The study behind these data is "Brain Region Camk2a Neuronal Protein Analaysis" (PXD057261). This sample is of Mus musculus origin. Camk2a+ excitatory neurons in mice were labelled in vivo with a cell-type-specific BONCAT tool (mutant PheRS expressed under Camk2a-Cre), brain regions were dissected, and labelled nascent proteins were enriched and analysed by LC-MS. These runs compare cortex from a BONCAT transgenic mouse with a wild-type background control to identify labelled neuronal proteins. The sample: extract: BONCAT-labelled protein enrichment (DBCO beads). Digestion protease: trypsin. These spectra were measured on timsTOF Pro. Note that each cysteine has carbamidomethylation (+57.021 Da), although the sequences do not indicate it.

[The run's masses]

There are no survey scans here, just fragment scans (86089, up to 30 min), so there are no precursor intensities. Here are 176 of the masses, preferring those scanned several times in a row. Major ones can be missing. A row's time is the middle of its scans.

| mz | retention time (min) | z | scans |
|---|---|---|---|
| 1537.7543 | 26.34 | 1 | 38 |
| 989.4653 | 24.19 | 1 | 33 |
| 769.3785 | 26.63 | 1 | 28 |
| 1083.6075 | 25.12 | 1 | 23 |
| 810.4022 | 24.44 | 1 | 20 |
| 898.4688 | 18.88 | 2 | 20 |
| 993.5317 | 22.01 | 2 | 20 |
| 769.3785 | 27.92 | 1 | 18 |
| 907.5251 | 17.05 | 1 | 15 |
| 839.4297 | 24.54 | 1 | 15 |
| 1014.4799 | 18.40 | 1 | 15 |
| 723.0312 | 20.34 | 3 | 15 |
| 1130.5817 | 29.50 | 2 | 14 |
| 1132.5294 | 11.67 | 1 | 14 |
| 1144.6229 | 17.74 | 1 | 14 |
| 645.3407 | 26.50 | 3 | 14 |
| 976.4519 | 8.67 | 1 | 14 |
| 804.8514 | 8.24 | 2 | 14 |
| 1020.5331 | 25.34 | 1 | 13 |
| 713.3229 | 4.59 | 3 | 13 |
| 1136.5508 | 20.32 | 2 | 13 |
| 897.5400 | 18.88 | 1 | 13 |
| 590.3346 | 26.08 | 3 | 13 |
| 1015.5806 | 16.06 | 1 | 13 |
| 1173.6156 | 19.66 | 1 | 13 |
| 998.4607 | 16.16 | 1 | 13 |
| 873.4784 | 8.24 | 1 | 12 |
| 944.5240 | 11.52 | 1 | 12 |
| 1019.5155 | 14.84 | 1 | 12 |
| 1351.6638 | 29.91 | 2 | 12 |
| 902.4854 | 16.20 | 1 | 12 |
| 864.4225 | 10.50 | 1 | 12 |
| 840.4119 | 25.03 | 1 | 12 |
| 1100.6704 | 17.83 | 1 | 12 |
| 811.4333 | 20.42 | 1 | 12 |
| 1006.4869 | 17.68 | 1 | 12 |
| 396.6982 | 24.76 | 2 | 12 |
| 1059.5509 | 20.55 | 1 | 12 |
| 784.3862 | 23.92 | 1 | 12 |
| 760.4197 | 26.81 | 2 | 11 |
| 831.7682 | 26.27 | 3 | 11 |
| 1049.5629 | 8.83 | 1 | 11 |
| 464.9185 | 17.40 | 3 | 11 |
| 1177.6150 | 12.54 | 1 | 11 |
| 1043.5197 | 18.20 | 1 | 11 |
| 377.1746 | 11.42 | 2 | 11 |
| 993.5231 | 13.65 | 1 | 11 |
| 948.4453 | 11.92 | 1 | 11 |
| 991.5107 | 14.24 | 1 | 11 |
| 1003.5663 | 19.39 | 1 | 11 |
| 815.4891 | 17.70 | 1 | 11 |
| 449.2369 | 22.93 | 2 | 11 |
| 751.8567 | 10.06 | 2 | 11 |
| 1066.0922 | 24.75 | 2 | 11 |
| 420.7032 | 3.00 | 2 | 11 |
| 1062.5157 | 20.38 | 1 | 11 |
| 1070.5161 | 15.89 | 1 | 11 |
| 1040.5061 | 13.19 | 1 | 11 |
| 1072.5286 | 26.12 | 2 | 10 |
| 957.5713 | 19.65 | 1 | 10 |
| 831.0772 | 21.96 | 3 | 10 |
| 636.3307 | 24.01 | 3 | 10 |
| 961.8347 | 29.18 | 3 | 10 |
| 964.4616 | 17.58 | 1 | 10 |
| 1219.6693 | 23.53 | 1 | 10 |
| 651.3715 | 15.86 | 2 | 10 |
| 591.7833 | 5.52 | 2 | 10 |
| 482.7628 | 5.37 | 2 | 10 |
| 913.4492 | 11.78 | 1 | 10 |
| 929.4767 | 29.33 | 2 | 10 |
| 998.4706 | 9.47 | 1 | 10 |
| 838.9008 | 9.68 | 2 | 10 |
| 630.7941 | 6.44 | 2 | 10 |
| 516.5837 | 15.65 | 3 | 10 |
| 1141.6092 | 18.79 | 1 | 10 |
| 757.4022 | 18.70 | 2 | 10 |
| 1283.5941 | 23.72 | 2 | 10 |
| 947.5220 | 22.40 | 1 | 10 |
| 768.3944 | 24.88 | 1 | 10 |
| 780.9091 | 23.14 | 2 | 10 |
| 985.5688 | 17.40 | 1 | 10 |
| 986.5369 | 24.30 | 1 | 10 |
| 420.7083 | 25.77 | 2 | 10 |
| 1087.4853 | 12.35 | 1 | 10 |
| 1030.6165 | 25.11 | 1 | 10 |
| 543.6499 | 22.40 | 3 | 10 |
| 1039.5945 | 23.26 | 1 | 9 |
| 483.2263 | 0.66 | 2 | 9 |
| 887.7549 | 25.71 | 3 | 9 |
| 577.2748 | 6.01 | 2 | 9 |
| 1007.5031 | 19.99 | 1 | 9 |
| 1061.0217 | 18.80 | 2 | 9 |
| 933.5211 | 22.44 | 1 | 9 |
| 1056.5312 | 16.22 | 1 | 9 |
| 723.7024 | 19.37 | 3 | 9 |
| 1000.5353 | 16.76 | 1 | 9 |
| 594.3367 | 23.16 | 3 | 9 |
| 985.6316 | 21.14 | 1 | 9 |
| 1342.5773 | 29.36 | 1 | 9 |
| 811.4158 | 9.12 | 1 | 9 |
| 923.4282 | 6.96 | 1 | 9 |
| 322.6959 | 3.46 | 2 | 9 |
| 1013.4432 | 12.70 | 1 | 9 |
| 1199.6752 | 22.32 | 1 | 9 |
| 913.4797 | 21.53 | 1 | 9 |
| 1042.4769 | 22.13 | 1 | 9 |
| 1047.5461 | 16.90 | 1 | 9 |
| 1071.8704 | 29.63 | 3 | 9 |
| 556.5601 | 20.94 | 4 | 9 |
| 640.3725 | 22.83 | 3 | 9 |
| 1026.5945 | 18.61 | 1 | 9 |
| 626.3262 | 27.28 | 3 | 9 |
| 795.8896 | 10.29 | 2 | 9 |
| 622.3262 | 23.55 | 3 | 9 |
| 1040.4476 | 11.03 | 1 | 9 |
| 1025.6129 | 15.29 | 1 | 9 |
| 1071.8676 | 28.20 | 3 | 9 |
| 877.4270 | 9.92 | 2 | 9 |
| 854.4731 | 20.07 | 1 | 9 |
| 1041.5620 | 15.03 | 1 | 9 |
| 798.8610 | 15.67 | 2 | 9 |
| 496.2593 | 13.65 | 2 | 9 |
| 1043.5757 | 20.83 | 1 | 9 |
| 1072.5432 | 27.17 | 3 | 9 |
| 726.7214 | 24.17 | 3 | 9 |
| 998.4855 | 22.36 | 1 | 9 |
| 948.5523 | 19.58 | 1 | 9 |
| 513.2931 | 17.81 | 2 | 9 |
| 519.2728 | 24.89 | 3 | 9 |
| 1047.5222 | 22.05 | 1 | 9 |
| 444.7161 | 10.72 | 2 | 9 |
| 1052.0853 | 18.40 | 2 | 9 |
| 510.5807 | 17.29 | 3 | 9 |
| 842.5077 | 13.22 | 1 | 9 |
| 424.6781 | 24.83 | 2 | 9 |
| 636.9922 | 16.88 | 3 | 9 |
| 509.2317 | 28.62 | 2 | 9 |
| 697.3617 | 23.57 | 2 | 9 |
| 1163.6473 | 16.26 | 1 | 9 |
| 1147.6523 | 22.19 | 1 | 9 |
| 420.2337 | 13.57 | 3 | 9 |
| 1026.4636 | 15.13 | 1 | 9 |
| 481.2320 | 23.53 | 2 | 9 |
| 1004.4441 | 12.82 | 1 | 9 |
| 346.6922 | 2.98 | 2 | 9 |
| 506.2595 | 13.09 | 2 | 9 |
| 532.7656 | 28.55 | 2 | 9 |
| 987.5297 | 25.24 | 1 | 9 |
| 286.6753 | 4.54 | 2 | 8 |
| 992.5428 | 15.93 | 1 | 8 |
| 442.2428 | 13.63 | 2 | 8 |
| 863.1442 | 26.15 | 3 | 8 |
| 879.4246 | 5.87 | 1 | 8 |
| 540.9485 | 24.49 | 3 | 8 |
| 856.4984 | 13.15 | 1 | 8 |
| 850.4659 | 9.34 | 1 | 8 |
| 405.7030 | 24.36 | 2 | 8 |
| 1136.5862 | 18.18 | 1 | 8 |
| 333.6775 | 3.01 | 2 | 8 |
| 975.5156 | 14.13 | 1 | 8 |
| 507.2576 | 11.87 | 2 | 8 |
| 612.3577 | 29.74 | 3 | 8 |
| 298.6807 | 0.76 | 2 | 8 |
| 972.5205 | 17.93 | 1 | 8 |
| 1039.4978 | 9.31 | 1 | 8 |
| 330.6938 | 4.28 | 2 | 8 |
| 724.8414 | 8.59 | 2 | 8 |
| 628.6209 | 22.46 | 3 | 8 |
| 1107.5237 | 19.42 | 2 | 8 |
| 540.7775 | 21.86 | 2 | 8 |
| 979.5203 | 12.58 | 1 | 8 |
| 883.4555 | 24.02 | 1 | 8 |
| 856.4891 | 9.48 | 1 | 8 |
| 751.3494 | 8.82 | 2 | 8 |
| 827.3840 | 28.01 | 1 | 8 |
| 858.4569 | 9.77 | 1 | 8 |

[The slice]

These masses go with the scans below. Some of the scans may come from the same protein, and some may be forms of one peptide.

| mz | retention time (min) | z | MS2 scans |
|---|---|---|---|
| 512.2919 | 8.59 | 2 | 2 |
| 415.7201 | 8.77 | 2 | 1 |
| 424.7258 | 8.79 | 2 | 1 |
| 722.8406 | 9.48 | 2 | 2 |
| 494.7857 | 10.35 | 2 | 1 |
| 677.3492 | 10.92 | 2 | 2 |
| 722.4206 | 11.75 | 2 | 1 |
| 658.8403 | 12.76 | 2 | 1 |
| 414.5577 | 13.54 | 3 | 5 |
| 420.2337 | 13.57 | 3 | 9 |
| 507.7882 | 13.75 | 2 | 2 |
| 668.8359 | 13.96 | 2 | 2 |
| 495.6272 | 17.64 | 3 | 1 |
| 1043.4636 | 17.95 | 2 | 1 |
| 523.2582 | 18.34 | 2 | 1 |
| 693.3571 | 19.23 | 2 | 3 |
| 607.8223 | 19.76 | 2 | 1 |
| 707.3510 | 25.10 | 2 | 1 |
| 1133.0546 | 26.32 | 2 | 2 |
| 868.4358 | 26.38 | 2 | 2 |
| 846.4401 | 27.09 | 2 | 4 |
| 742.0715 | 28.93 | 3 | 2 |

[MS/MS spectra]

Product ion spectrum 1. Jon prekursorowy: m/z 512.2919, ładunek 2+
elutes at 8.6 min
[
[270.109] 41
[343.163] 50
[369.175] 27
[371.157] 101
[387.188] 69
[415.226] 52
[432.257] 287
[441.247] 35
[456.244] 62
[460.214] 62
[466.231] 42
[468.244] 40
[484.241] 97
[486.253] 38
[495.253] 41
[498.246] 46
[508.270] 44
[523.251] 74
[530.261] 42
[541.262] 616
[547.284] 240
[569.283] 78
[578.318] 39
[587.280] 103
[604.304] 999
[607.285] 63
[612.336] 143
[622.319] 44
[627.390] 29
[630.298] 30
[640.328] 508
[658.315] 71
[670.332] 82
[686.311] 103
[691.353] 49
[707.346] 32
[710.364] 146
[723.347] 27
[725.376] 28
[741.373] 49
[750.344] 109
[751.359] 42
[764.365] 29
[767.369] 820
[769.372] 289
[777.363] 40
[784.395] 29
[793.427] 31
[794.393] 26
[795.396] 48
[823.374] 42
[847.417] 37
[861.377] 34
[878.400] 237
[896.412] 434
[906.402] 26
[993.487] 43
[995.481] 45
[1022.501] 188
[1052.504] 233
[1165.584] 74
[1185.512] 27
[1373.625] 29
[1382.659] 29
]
What each peak is: -
Possible sequences: no reliable match

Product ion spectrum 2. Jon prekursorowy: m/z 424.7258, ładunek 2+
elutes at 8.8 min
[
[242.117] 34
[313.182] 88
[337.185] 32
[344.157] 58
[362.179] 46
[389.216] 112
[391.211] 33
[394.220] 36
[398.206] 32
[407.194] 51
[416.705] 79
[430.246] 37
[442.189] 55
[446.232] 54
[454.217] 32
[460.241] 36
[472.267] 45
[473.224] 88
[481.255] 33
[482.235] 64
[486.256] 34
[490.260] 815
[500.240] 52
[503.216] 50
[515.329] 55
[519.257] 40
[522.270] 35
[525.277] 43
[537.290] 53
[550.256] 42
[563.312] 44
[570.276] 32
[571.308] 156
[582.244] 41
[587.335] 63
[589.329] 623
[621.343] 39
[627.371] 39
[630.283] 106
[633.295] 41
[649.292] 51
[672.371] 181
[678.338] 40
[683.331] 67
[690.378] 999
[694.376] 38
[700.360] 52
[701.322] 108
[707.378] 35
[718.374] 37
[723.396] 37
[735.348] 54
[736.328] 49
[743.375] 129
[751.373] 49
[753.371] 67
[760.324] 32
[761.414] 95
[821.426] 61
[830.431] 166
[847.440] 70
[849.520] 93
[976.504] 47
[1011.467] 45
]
What each peak is: -
Possible sequences: not identified

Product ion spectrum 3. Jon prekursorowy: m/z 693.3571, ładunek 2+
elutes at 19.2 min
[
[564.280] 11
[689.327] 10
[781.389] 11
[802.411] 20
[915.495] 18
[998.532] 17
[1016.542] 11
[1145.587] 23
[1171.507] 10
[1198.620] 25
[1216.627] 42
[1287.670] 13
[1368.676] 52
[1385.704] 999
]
What each peak is: prec+ = 1385.70
Possible sequences:
- RISEQFTAMFR (confidence 60%)
Source protein: Tubulin beta-4B chain (Tubb4b, P68372) (or a close relative), if the peptide is right

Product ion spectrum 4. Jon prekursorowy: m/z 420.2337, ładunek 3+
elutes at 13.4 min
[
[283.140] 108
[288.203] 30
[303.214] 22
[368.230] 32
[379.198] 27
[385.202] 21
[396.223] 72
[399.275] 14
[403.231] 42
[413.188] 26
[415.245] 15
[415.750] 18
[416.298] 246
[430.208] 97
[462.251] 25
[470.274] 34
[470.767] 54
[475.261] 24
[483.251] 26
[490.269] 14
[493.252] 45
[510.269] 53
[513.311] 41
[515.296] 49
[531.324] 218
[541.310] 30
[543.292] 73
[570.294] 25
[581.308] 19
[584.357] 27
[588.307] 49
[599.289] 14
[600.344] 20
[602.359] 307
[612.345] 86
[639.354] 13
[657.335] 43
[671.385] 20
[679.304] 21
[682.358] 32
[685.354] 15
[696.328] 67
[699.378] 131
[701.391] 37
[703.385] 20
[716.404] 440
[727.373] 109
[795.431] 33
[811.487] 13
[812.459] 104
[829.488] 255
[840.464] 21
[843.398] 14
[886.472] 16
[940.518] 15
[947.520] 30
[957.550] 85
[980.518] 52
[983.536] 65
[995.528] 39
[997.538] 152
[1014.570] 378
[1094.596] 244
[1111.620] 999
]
What each peak is: int. PGQ = 283.14; y2+ = 303.21; int. PGQL = 396.22; y3-NH3+ = 399.28; y7++ = 415.25; y3+ = 416.30; b4+ = 430.21; y8-H2O++ = 470.27; y8-NH3++ = 470.77; int. PGQLN = 510.27; y4-H2O+ = 513.31; a5+ = 515.30; y4+ = 531.32; b5+ = 543.29; y5+ = 602.36; b6+ = 657.34; y6-NH3+ = 699.38; y6+ = 716.40; y7-NH3+ = 812.46; y7+ = 829.49; b8+ = 843.40; y8-NH3+ = 940.52; y8+ = 957.55; y9-NH3+ = 997.54; y9+ = 1014.57; y10+ = 1111.62
Possible sequences:
- FPGQLNADLRK (confidence 99%)
Source protein: Tubulin beta-4B chain (Tubb4b, P68372) (or a close relative)

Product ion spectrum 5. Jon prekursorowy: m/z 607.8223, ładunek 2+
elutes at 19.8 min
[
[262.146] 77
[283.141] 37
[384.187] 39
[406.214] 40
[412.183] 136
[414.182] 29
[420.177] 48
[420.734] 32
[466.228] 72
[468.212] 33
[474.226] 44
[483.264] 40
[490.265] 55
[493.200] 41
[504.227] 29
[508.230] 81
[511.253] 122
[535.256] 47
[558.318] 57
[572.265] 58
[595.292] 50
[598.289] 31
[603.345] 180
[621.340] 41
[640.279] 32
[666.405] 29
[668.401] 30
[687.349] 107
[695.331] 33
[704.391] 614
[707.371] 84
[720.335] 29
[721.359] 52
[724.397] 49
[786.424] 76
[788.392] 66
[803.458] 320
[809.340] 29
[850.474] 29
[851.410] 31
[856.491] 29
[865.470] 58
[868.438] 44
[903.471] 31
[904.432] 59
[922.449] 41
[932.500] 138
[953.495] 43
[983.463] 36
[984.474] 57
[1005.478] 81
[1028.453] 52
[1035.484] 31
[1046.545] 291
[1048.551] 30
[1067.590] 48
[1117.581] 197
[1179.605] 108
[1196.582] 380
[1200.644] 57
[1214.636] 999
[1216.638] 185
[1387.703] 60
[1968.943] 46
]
What each peak is: y2+ = 262.15; b3+ = 283.14; a4+ = 384.19; b4+ = 412.18; y4+ = 490.27; b5+ = 511.25; y5+ = 603.35; y6+ = 704.39; b7-H2O+ = 707.37; y7-NH3+ = 786.42; y7+ = 803.46; y8+ = 932.50; b9+ = 953.50; y9+ = 1046.55; y10+ = 1117.58; prec+ = 1214.64
Possible sequences:
- PANEVTLLDSR (confidence 99%)
Source protein: Ephrin type-A receptor 4 (Epha4, Q03137)

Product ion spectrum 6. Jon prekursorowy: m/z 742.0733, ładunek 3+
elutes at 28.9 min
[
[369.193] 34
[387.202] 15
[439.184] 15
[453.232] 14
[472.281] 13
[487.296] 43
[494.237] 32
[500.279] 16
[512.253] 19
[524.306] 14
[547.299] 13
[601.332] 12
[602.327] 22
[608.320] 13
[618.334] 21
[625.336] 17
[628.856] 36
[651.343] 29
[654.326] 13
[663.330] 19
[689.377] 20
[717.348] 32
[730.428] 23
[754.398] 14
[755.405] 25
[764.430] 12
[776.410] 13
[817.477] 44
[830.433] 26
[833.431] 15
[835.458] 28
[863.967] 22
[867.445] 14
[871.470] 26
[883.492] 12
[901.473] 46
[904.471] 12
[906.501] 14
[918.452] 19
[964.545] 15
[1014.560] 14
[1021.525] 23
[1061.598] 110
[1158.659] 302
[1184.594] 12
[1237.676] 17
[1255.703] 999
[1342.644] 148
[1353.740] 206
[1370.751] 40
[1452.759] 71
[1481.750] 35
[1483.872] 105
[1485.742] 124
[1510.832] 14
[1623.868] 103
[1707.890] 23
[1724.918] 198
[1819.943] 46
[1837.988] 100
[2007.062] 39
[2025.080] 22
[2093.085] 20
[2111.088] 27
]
What each peak is: b3-H2O+ = 369.19; b3+ = 387.20; y4+ = 487.30; b4+ = 500.28; int. PIEIA = 524.31; b5+ = 601.33; y5+ = 602.33; y11++ = 628.86; y6+ = 717.35; b7-H2O+ = 754.40; y14++ = 755.41; y7+ = 830.43; b8+ = 871.47; y8+ = 901.47; y9+ = 1014.56; y12+ = 1353.74; y15+ = 1623.87; y16-NH3+ = 1707.89; y16+ = 1724.92; y17+ = 1837.99; y18-NH3+ = 2007.06; y19-H2O+ = 2093.09; y19+ = 2111.09
Possible sequences:
- ISWLTNGVPIEIALDDPSRK (confidence 99%)
Source protein: Neuronal cell adhesion molecule (Nrcam, Q810U4)
Further peaks fit a co-eluting peptide: LDPPPFSLIVETR [z=2] - y7+ = 817.48; y8+ = 964.55; y9+ = 1061.60; y11+ = 1255.70

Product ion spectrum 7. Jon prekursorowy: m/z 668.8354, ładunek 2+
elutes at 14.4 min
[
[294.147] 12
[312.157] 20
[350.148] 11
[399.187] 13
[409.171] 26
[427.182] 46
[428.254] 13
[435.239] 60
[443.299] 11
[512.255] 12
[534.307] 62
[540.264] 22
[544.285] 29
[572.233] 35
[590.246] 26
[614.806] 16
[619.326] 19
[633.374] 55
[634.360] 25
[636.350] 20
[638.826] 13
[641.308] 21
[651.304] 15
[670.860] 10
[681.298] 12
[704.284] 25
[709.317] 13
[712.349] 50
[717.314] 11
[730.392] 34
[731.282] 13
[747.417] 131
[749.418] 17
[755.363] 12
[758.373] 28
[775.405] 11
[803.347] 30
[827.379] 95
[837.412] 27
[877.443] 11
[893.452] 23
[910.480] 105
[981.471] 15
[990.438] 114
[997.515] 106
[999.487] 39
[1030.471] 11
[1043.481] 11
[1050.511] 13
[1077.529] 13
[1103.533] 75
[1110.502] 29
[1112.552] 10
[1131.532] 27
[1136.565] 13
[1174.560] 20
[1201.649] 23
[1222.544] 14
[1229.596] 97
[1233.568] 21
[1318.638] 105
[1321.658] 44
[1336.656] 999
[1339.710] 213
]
What each peak is: a3+ = 312.16; a4+ = 399.19; b4-H2O+ = 409.17; b4+ = 427.18; y3+ = 435.24; y4+ = 534.31; b5-H2O+ = 572.23; b5+ = 590.25; y5+ = 633.37; b6+ = 704.28; y6-NH3+ = 730.39; y6+ = 747.42; b7+ = 803.35; y7-NH3+ = 893.45; y7+ = 910.48; y8+ = 997.52; prec+ = 1336.66
Possible sequences:
- [Gln->pyro-Glu]-QDISYNVVCKK (confidence 99%)
Source protein: Ephrin type-A receptor 4 (Epha4, Q03137)
Further peaks fit a co-eluting peptide: YALYDATYETK [z=2] - y4+ = 540.26; y6+ = 712.35; y7+ = 827.38; y8+ = 990.44; y10+ = 1174.56

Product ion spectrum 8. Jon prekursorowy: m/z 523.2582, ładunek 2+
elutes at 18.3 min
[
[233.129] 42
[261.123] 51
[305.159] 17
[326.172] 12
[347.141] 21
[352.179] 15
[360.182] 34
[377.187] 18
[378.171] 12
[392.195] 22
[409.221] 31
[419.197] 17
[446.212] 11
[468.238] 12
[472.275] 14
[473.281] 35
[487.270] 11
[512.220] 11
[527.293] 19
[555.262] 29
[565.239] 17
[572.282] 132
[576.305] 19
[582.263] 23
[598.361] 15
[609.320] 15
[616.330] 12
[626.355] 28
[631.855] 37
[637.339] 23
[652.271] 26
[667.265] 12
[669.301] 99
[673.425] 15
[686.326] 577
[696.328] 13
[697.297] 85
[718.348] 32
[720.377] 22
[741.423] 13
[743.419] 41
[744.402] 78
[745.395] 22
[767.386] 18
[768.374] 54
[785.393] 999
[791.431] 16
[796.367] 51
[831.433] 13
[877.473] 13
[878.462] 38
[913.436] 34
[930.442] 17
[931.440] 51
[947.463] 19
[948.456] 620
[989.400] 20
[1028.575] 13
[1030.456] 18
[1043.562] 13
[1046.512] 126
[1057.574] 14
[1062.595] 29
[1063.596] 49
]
What each peak is: a2+ = 233.13; b2+ = 261.12; y2-NH3+ = 305.16; y3-NH3+ = 392.20; y3+ = 409.22; y4+ = 572.28; y5-NH3+ = 669.30; y5+ = 686.33; y6-H2O+ = 767.39; y6-NH3+ = 768.37; y6+ = 785.39; y7-H2O+ = 930.44; y7+ = 948.46
Possible sequences:
- PYVNYSFR (confidence 99%)
Source protein: Neuronal cell adhesion molecule (Nrcam, Q810U4)

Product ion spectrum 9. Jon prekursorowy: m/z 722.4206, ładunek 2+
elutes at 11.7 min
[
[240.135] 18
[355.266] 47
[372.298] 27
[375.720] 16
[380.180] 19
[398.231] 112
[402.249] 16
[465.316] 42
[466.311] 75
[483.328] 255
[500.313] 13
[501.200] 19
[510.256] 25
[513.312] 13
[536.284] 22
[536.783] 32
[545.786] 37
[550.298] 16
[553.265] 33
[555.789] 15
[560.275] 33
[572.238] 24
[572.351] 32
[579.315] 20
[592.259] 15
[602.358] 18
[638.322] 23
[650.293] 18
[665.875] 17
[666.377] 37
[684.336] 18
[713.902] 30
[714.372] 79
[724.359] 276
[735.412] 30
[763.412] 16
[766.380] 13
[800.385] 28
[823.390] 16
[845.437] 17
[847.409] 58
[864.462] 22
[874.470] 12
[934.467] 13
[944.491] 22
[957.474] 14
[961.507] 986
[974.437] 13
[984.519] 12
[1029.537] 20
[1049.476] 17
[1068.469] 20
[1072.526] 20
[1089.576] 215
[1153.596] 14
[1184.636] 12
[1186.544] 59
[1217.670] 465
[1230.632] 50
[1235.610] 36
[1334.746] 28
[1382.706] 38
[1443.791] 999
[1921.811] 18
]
What each peak is: b3+ = 355.27; y3+ = 402.25; b4-H2O+ = 465.32; b4-NH3+ = 466.31; b4+ = 483.33; y9-H2O++ = 536.28; y9-NH3++ = 536.78; int. PEYAV = 560.28; y5+ = 572.35; y11++ = 665.88; prec-NH3++ = 713.90; y6+ = 735.41; y7+ = 864.46; y8-NH3+ = 944.49; y8+ = 961.51; y9-NH3+ = 1072.53; y9+ = 1089.58; y10+ = 1217.67
Possible sequences:
- IIKQPEYAVVQR (confidence 99%)
Source protein: Neuronal cell adhesion molecule (Nrcam, Q810U4)

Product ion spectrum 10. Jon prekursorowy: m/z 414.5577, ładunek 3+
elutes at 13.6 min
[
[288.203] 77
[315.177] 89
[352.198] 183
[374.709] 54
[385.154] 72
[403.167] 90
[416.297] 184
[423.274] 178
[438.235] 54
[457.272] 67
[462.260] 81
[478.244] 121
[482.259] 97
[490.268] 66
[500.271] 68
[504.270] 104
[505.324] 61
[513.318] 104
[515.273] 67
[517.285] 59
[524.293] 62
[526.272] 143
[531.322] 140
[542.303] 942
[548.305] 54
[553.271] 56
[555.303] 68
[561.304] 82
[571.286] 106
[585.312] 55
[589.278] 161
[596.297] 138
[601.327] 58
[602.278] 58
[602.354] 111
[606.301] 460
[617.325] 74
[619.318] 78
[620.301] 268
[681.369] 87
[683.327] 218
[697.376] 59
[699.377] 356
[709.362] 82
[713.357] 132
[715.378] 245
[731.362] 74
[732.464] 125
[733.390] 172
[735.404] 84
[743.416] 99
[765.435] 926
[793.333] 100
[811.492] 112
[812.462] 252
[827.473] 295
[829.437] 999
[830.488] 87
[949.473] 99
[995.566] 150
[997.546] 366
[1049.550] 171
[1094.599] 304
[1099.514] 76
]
Relative to scan 4, the neutral mass is about 17.03 Da lighter. Recurring here: that scan's y3+, y4+ and y5+. Shifted by that mass: scan 4's y6+ to 699.38, y7+ to 812.46, y9+ to 997.55, y10+ to 1094.60.
What each peak is: y3+ = 416.30; y8-NH3++ = 462.26; y9-H2O++ = 490.27; y4-H2O+ = 513.32; b5-NH3+ = 526.27; y4+ = 531.32; y5+ = 602.35; y6-H2O+ = 681.37; y6+ = 699.38; y7+ = 812.46; y9+ = 997.55; y10+ = 1094.60
Possible sequences:
- FPGQLN[Ammonia-loss]ADLRK (confidence 75%)
Source protein: Tubulin beta-4B chain (Tubb4b, P68372) (or a close relative), if the peptide is right

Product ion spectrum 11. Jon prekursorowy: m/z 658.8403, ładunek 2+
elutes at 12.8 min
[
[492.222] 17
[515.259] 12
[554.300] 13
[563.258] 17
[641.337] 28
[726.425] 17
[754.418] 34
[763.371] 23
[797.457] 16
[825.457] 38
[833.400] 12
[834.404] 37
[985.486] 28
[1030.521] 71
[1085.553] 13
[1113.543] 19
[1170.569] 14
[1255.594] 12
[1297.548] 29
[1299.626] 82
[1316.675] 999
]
What each peak is: -
Possible sequences: no confident match

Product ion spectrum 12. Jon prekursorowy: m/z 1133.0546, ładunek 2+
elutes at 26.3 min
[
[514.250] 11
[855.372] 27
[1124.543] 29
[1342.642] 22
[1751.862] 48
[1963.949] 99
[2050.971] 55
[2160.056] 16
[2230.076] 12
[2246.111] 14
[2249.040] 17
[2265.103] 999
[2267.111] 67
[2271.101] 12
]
What each peak is: b5+ = 514.25; b8+ = 855.37; prec-NH3++ = 1124.54; y15+ = 1751.86; y17+ = 1963.95; y18+ = 2050.97; prec+ = 2265.10
Possible sequences:
- LTSPDPEDPLSSYINANYIR (confidence 60%)
Source protein: Tyrosine-protein phosphatase non-receptor type 5 (Ptpn5, P54830), if the peptide is right

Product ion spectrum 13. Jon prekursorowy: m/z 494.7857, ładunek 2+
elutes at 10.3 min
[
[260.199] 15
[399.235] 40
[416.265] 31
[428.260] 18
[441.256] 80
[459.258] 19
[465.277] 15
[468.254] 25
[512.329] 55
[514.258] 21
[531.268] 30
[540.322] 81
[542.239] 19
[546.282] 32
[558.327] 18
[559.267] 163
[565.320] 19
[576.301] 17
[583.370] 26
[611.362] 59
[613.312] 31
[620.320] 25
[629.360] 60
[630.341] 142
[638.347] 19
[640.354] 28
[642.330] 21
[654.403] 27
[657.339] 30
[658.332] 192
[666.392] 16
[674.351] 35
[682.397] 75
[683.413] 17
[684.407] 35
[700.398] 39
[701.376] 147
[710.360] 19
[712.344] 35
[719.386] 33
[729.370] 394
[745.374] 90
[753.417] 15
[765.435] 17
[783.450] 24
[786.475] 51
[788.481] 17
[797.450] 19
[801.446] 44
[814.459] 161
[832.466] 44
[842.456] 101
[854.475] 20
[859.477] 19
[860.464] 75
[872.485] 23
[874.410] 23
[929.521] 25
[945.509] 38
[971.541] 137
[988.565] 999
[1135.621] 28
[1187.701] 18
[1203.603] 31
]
What each peak is: y2+ = 260.20; b3+ = 399.24; a4+ = 531.27; b4-NH3+ = 542.24; b4+ = 559.27; a5+ = 630.34; b5+ = 658.33; a6+ = 701.38; b6-NH3+ = 712.34; b6+ = 729.37; y7-H2O+ = 814.46; y7+ = 832.47; b7+ = 842.46; prec+ = 988.57
Possible sequences:
- REICVAIK (confidence 99%)
Source protein: Ephrin type-A receptor 4 (Epha4, Q03137)

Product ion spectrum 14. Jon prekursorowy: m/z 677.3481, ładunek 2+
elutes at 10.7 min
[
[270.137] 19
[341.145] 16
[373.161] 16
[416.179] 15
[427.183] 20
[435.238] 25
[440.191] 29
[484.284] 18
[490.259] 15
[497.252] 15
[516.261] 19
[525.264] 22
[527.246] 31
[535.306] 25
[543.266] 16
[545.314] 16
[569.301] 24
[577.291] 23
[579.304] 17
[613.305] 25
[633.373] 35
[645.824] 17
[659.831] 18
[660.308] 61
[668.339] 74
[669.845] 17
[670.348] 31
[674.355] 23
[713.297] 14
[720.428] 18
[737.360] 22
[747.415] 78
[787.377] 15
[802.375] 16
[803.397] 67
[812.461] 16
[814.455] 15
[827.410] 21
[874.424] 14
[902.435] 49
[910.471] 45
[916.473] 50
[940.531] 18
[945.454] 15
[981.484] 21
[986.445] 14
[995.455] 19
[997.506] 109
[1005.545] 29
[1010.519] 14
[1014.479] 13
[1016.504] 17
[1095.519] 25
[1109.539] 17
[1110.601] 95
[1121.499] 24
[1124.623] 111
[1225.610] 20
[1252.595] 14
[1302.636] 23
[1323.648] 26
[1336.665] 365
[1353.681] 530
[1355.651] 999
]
Against scan 7, this peptide measures about 17.03 Da heavier. The peaks in common include that scan's y3+, y5+, y6+, y7+ and y8+.
What each peak is: b4-NH3+ = 427.18; y3+ = 435.24; y8-H2O++ = 490.26; y10++ = 613.31; y5+ = 633.37; prec-H2O++ = 668.34; y6+ = 747.42; b7-H2O+ = 802.38; b8-NH3+ = 902.44; y7+ = 910.47; y8+ = 997.51; y9+ = 1110.60; y10+ = 1225.61; prec+ = 1353.68
Possible sequences:
- QDISYNVVCKK (confidence 99%)
Source protein: Ephrin type-A receptor 4 (Epha4, Q03137)

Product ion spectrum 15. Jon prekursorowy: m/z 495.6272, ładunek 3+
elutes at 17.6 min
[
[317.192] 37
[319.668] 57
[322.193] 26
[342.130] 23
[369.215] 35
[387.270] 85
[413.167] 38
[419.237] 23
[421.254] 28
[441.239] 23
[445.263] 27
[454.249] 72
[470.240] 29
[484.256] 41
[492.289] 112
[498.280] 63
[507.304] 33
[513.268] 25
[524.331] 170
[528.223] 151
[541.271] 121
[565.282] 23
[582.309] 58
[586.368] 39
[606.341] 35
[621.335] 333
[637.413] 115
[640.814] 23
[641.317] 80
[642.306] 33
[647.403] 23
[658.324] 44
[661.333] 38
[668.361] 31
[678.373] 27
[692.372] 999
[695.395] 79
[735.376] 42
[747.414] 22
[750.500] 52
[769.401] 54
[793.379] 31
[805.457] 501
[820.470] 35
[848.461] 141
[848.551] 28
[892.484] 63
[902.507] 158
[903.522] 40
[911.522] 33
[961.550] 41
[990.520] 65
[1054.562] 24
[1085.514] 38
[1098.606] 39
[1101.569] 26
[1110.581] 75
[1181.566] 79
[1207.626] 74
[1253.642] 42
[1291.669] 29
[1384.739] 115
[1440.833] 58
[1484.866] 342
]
What each peak is: b6++ = 319.67; y3+ = 387.27; b4+ = 470.24; y4-NH3+ = 507.30; y4+ = 524.33; b5+ = 541.27; y10++ = 586.37; b11++ = 606.34; y5+ = 637.41; b7+ = 735.38; y6+ = 750.50; a8+ = 820.47; b8+ = 848.46; b9+ = 961.55; b10+ = 1098.61; prec+ = 1484.87
Possible sequences:
- TPDRAPPLLHLVR (confidence 99%)
Source protein: Tyrosine-protein phosphatase non-receptor type 5 (Ptpn5, P54830)
Further peaks fit a co-eluting peptide: SPIAEAVFR [z=2] - b4+ = 369.22; y3+ = 421.25; y4+ = 492.29; y5+ = 621.34; b7+ = 668.36; y6+ = 692.37; y7+ = 805.46; y8+ = 902.51

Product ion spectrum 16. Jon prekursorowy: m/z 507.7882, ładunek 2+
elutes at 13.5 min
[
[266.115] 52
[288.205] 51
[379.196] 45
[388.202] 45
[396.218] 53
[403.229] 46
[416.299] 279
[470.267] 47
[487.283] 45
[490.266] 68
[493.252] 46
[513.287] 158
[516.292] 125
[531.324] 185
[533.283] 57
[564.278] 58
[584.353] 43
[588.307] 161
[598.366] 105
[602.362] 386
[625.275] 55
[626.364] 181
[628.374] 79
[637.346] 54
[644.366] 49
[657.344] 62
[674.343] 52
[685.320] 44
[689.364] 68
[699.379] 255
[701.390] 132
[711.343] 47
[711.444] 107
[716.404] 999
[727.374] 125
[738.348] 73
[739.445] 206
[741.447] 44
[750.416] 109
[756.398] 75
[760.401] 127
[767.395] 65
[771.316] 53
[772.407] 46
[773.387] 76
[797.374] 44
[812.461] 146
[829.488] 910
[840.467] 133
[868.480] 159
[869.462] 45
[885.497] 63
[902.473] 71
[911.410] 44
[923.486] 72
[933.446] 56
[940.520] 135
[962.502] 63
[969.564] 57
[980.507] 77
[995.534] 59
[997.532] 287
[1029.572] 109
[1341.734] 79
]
Against scan 4, the neutral mass is about 244.12 Da lighter. Recurring here: that scan's y3+, y4+, y5+, y6+ and y7+.
What each peak is: y3+ = 416.30; y8-H2O++ = 470.27; y4+ = 531.32; y5-H2O+ = 584.35; y5+ = 602.36; y6-NH3+ = 699.38; y6+ = 716.40; y7-NH3+ = 812.46; y7+ = 829.49; y8-NH3+ = 940.52
Possible sequences:
- GQLNADLRK (confidence 99%)
Source protein: Tubulin beta-4B chain (Tubb4b, P68372) (or a close relative)

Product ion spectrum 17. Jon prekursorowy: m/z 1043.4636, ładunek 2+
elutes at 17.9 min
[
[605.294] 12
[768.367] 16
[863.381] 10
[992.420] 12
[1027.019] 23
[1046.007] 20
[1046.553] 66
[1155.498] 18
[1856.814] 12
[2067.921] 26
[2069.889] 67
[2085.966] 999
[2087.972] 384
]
What each peak is: b5+ = 605.29; b6+ = 768.37; y7+ = 863.38; y8+ = 992.42; y9+ = 1155.50
Possible sequences:
- ETFNLYYYESDNDKER (confidence 90%)
Source protein: Ephrin type-A receptor 4 (Epha4, Q03137)

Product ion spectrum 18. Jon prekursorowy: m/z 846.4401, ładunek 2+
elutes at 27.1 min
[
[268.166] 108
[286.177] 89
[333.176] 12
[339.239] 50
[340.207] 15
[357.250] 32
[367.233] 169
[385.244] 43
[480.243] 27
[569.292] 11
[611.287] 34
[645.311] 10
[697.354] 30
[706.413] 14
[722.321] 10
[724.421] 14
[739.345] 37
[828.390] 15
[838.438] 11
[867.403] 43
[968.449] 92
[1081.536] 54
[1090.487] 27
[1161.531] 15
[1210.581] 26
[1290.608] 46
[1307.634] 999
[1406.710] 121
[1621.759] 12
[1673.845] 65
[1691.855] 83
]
What each peak is: b3-H2O+ = 268.17; b3+ = 286.18; y3+ = 333.18; a4+ = 357.25; b4-H2O+ = 367.23; b4+ = 385.24; y4+ = 480.24; int. PELTQ = 569.29; y5+ = 611.29; y11-H2O++ = 645.31; int. PELTQQ = 697.35; b7-H2O+ = 706.41; y6-NH3+ = 722.32; b7+ = 724.42; y6+ = 739.35; y7+ = 867.40; y8+ = 968.45; y9+ = 1081.54; y10+ = 1210.58; y11-NH3+ = 1290.61; y11+ = 1307.63; y12+ = 1406.71
Possible sequences:
- ALTVPELTQQMFDAK (confidence 99%)
Source protein: Tubulin beta-4B chain (Tubb4b, P68372) (or a close relative)

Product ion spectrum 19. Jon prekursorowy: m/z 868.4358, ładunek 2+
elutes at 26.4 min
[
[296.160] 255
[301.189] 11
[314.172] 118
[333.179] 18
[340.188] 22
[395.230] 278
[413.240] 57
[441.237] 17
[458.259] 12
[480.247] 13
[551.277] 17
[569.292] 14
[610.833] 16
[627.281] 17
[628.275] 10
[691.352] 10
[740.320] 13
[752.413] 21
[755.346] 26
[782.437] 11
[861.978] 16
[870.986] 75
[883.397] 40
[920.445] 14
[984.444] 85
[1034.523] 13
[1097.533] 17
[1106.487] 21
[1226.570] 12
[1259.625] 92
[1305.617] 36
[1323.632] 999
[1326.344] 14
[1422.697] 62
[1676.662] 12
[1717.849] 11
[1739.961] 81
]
What each peak is: b3-H2O+ = 296.16; b3+ = 314.17; y3+ = 333.18; int. PEL = 340.19; b4-H2O+ = 395.23; b4+ = 413.24; int. PELT = 441.24; y4+ = 480.25; int. PELTQ = 569.29; y5+ = 627.28; b7+ = 752.41; y6+ = 755.35; y7+ = 883.40; y8-CH4SO+ = 920.45; y8+ = 984.44; y9+ = 1097.53; y10+ = 1226.57; y11-CH4SO+ = 1259.63; y11-H2O+ = 1305.62; y11+ = 1323.63; y12+ = 1422.70
Possible sequences:
- [Formyl]-ALTVPELTQQM[Oxidation]FDAK (confidence 80%)
Source protein: Tubulin beta-4B chain (Tubb4b, P68372) (or a close relative), if the peptide is right

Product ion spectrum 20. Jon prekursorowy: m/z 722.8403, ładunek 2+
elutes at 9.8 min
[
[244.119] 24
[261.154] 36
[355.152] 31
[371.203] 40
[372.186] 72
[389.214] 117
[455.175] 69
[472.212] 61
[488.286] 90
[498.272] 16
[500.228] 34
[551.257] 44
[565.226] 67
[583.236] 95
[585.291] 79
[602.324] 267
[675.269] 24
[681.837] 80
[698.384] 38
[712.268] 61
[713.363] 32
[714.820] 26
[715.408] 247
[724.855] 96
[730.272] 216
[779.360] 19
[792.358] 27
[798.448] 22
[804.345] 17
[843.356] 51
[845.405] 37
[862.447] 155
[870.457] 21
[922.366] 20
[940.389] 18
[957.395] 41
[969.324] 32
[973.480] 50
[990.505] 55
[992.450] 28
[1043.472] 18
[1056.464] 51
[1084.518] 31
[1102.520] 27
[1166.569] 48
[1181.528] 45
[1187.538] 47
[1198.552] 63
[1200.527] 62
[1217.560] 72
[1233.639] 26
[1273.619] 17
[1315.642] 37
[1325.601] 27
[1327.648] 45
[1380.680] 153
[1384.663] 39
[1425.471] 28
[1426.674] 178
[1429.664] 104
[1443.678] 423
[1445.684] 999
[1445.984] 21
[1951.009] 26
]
What each peak is: y2+ = 261.15; y3-H2O+ = 371.20; y3-NH3+ = 372.19; y3+ = 389.21; b4+ = 455.18; y4+ = 488.29; b5-H2O+ = 565.23; b5+ = 583.24; y5-NH3+ = 585.29; y5+ = 602.32; y6-NH3+ = 698.38; b6-H2O+ = 712.27; y6+ = 715.41; b6+ = 730.27; b7-CH4SO+ = 779.36; y7-CH4SO+ = 798.45; b7+ = 843.36; y7-NH3+ = 845.41; y7+ = 862.45; b8+ = 957.40; y8-NH3+ = 973.48; y8+ = 990.51; b9+ = 1056.46; y9-NH3+ = 1102.52; y10-H2O+ = 1198.55; y11+ = 1315.64
Possible sequences:
- EVD[Dehydrated]EQM[Oxidation]LNVQNK (confidence 75%)
- EVDE[Dehydrated]QM[Oxidation]LNVQNK (confidence 10%)
The peaks do not settle the modification site.
Source protein: Tubulin beta-4B chain (Tubb4b, P68372) (or a close relative)

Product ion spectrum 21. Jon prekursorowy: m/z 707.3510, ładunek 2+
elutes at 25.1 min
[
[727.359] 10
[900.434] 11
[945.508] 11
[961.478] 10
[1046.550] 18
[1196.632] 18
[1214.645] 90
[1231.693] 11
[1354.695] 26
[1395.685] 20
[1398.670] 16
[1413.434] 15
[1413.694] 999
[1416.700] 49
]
What each peak is: y7+ = 900.43; b8+ = 961.48; prec+ = 1413.69
Possible sequences:
- [Formyl]-RISEQFTAMFR (confidence 30%)
Source protein: Tubulin beta-4B chain (Tubb4b, P68372) (or a close relative), if the peptide is right

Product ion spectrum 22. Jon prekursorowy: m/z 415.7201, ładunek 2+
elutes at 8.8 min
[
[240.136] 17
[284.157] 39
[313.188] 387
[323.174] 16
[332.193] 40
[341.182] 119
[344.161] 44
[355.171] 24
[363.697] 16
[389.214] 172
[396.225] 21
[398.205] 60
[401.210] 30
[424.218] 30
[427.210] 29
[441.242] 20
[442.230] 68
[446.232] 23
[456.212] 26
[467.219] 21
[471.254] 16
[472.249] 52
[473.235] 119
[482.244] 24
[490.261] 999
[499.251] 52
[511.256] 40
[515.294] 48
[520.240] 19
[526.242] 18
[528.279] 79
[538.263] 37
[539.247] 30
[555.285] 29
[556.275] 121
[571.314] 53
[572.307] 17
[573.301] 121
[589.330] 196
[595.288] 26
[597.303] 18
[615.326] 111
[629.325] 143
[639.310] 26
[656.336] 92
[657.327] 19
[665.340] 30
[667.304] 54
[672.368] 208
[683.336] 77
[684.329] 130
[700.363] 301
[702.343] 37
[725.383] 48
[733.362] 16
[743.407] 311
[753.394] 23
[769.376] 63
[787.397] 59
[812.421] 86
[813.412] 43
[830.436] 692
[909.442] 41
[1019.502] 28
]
What each peak is: y3+ = 332.19; y4+ = 389.21; b5-H2O+ = 424.22; b5+ = 442.23; a6+ = 471.25; b6+ = 499.25; a7+ = 528.28; b7-H2O+ = 538.26; b7+ = 556.28; y6-H2O+ = 571.31; y6-NH3+ = 572.31; y6+ = 589.33; a8+ = 656.34; b8-NH3+ = 667.30; y7+ = 672.37; b8+ = 684.33; prec+ = 830.44
Possible sequences:
- GTT[Dehydrated]LSGGQK (confidence 80%)
- GT[Dehydrated]TLSGGQK (confidence 5%)
The peaks do not settle the modification site.
Source protein: Mitochondrial potassium channel ATP-binding subunit (Abcb8, Q9CXJ4)

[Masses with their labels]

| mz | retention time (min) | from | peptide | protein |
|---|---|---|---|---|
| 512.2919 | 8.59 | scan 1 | unassigned | - |
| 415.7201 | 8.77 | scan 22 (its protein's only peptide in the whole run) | GTT[Dehydrated]LSGGQK (site uncertain) | Abcb8 (rests on one peptide) |
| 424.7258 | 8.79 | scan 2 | unassigned | - |
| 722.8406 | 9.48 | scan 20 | EVD[Dehydrated]EQM[Oxidation]LNVQNK (site uncertain) | Tubb4b (or a close relative) |
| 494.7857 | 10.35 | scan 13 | REICVAIK | Epha4 |
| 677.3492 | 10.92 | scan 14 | QDISYNVVCKK | Epha4 |
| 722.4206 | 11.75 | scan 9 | IIKQPEYAVVQR | Nrcam |
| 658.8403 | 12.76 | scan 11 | unassigned | - |
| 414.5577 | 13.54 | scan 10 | FPGQLN[Ammonia-loss]ADLRK (uncertain) | Tubb4b (or a close relative), if the peptide is right |
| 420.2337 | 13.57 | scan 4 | FPGQLNADLRK | Tubb4b (or a close relative) |
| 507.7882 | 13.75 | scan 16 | GQLNADLRK | Tubb4b (or a close relative) |
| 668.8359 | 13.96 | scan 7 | [Gln->pyro-Glu]-QDISYNVVCKK | Epha4 |
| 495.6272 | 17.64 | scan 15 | TPDRAPPLLHLVR | Ptpn5 |
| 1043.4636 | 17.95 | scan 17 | ETFNLYYYESDNDKER | Epha4 |
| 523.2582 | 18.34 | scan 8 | PYVNYSFR | Nrcam |
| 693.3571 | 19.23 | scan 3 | RISEQFTAMFR (uncertain) | Tubb4b (or a close relative), if the peptide is right |
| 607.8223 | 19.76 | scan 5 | PANEVTLLDSR | Epha4 |
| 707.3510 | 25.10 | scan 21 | [Formyl]-RISEQFTAMFR (only a guess) | Tubb4b (or a close relative), if the peptide is right |
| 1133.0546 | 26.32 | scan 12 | LTSPDPEDPLSSYINANYIR (uncertain) | Ptpn5, if the peptide is right |
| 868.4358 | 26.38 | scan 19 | [Formyl]-ALTVPELTQQM[Oxidation]FDAK (uncertain) | Tubb4b (or a close relative), if the peptide is right |
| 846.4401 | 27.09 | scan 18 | ALTVPELTQQMFDAK | Tubb4b (or a close relative) |
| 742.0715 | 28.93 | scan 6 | ISWLTNGVPIEIALDDPSRK | Nrcam |

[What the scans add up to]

- Scans 4, 16, 18 and 20: 4 peptides of Tubulin beta-4B chain (Tubb4b, P68372). These scans cover residues 242-252, 283-297 and 325-336 of its 445 residues. Each could also come from a close relative. Scans 3, 10, 19 and 21 may belong here too.
- Scans 5, 7, 13, 14 and 17: 4 peptides of Ephrin type-A receptor 4 (Epha4, Q03137). These scans cover residues 27-37, 120-135, 358-368 and 646-653 of its 986 residues.
- Scans 6, 8 and 9: 3 peptides of Neuronal cell adhesion molecule (Nrcam, Q810U4). These scans cover residues 386-405, 542-553 and 707-714 of its 1256 residues.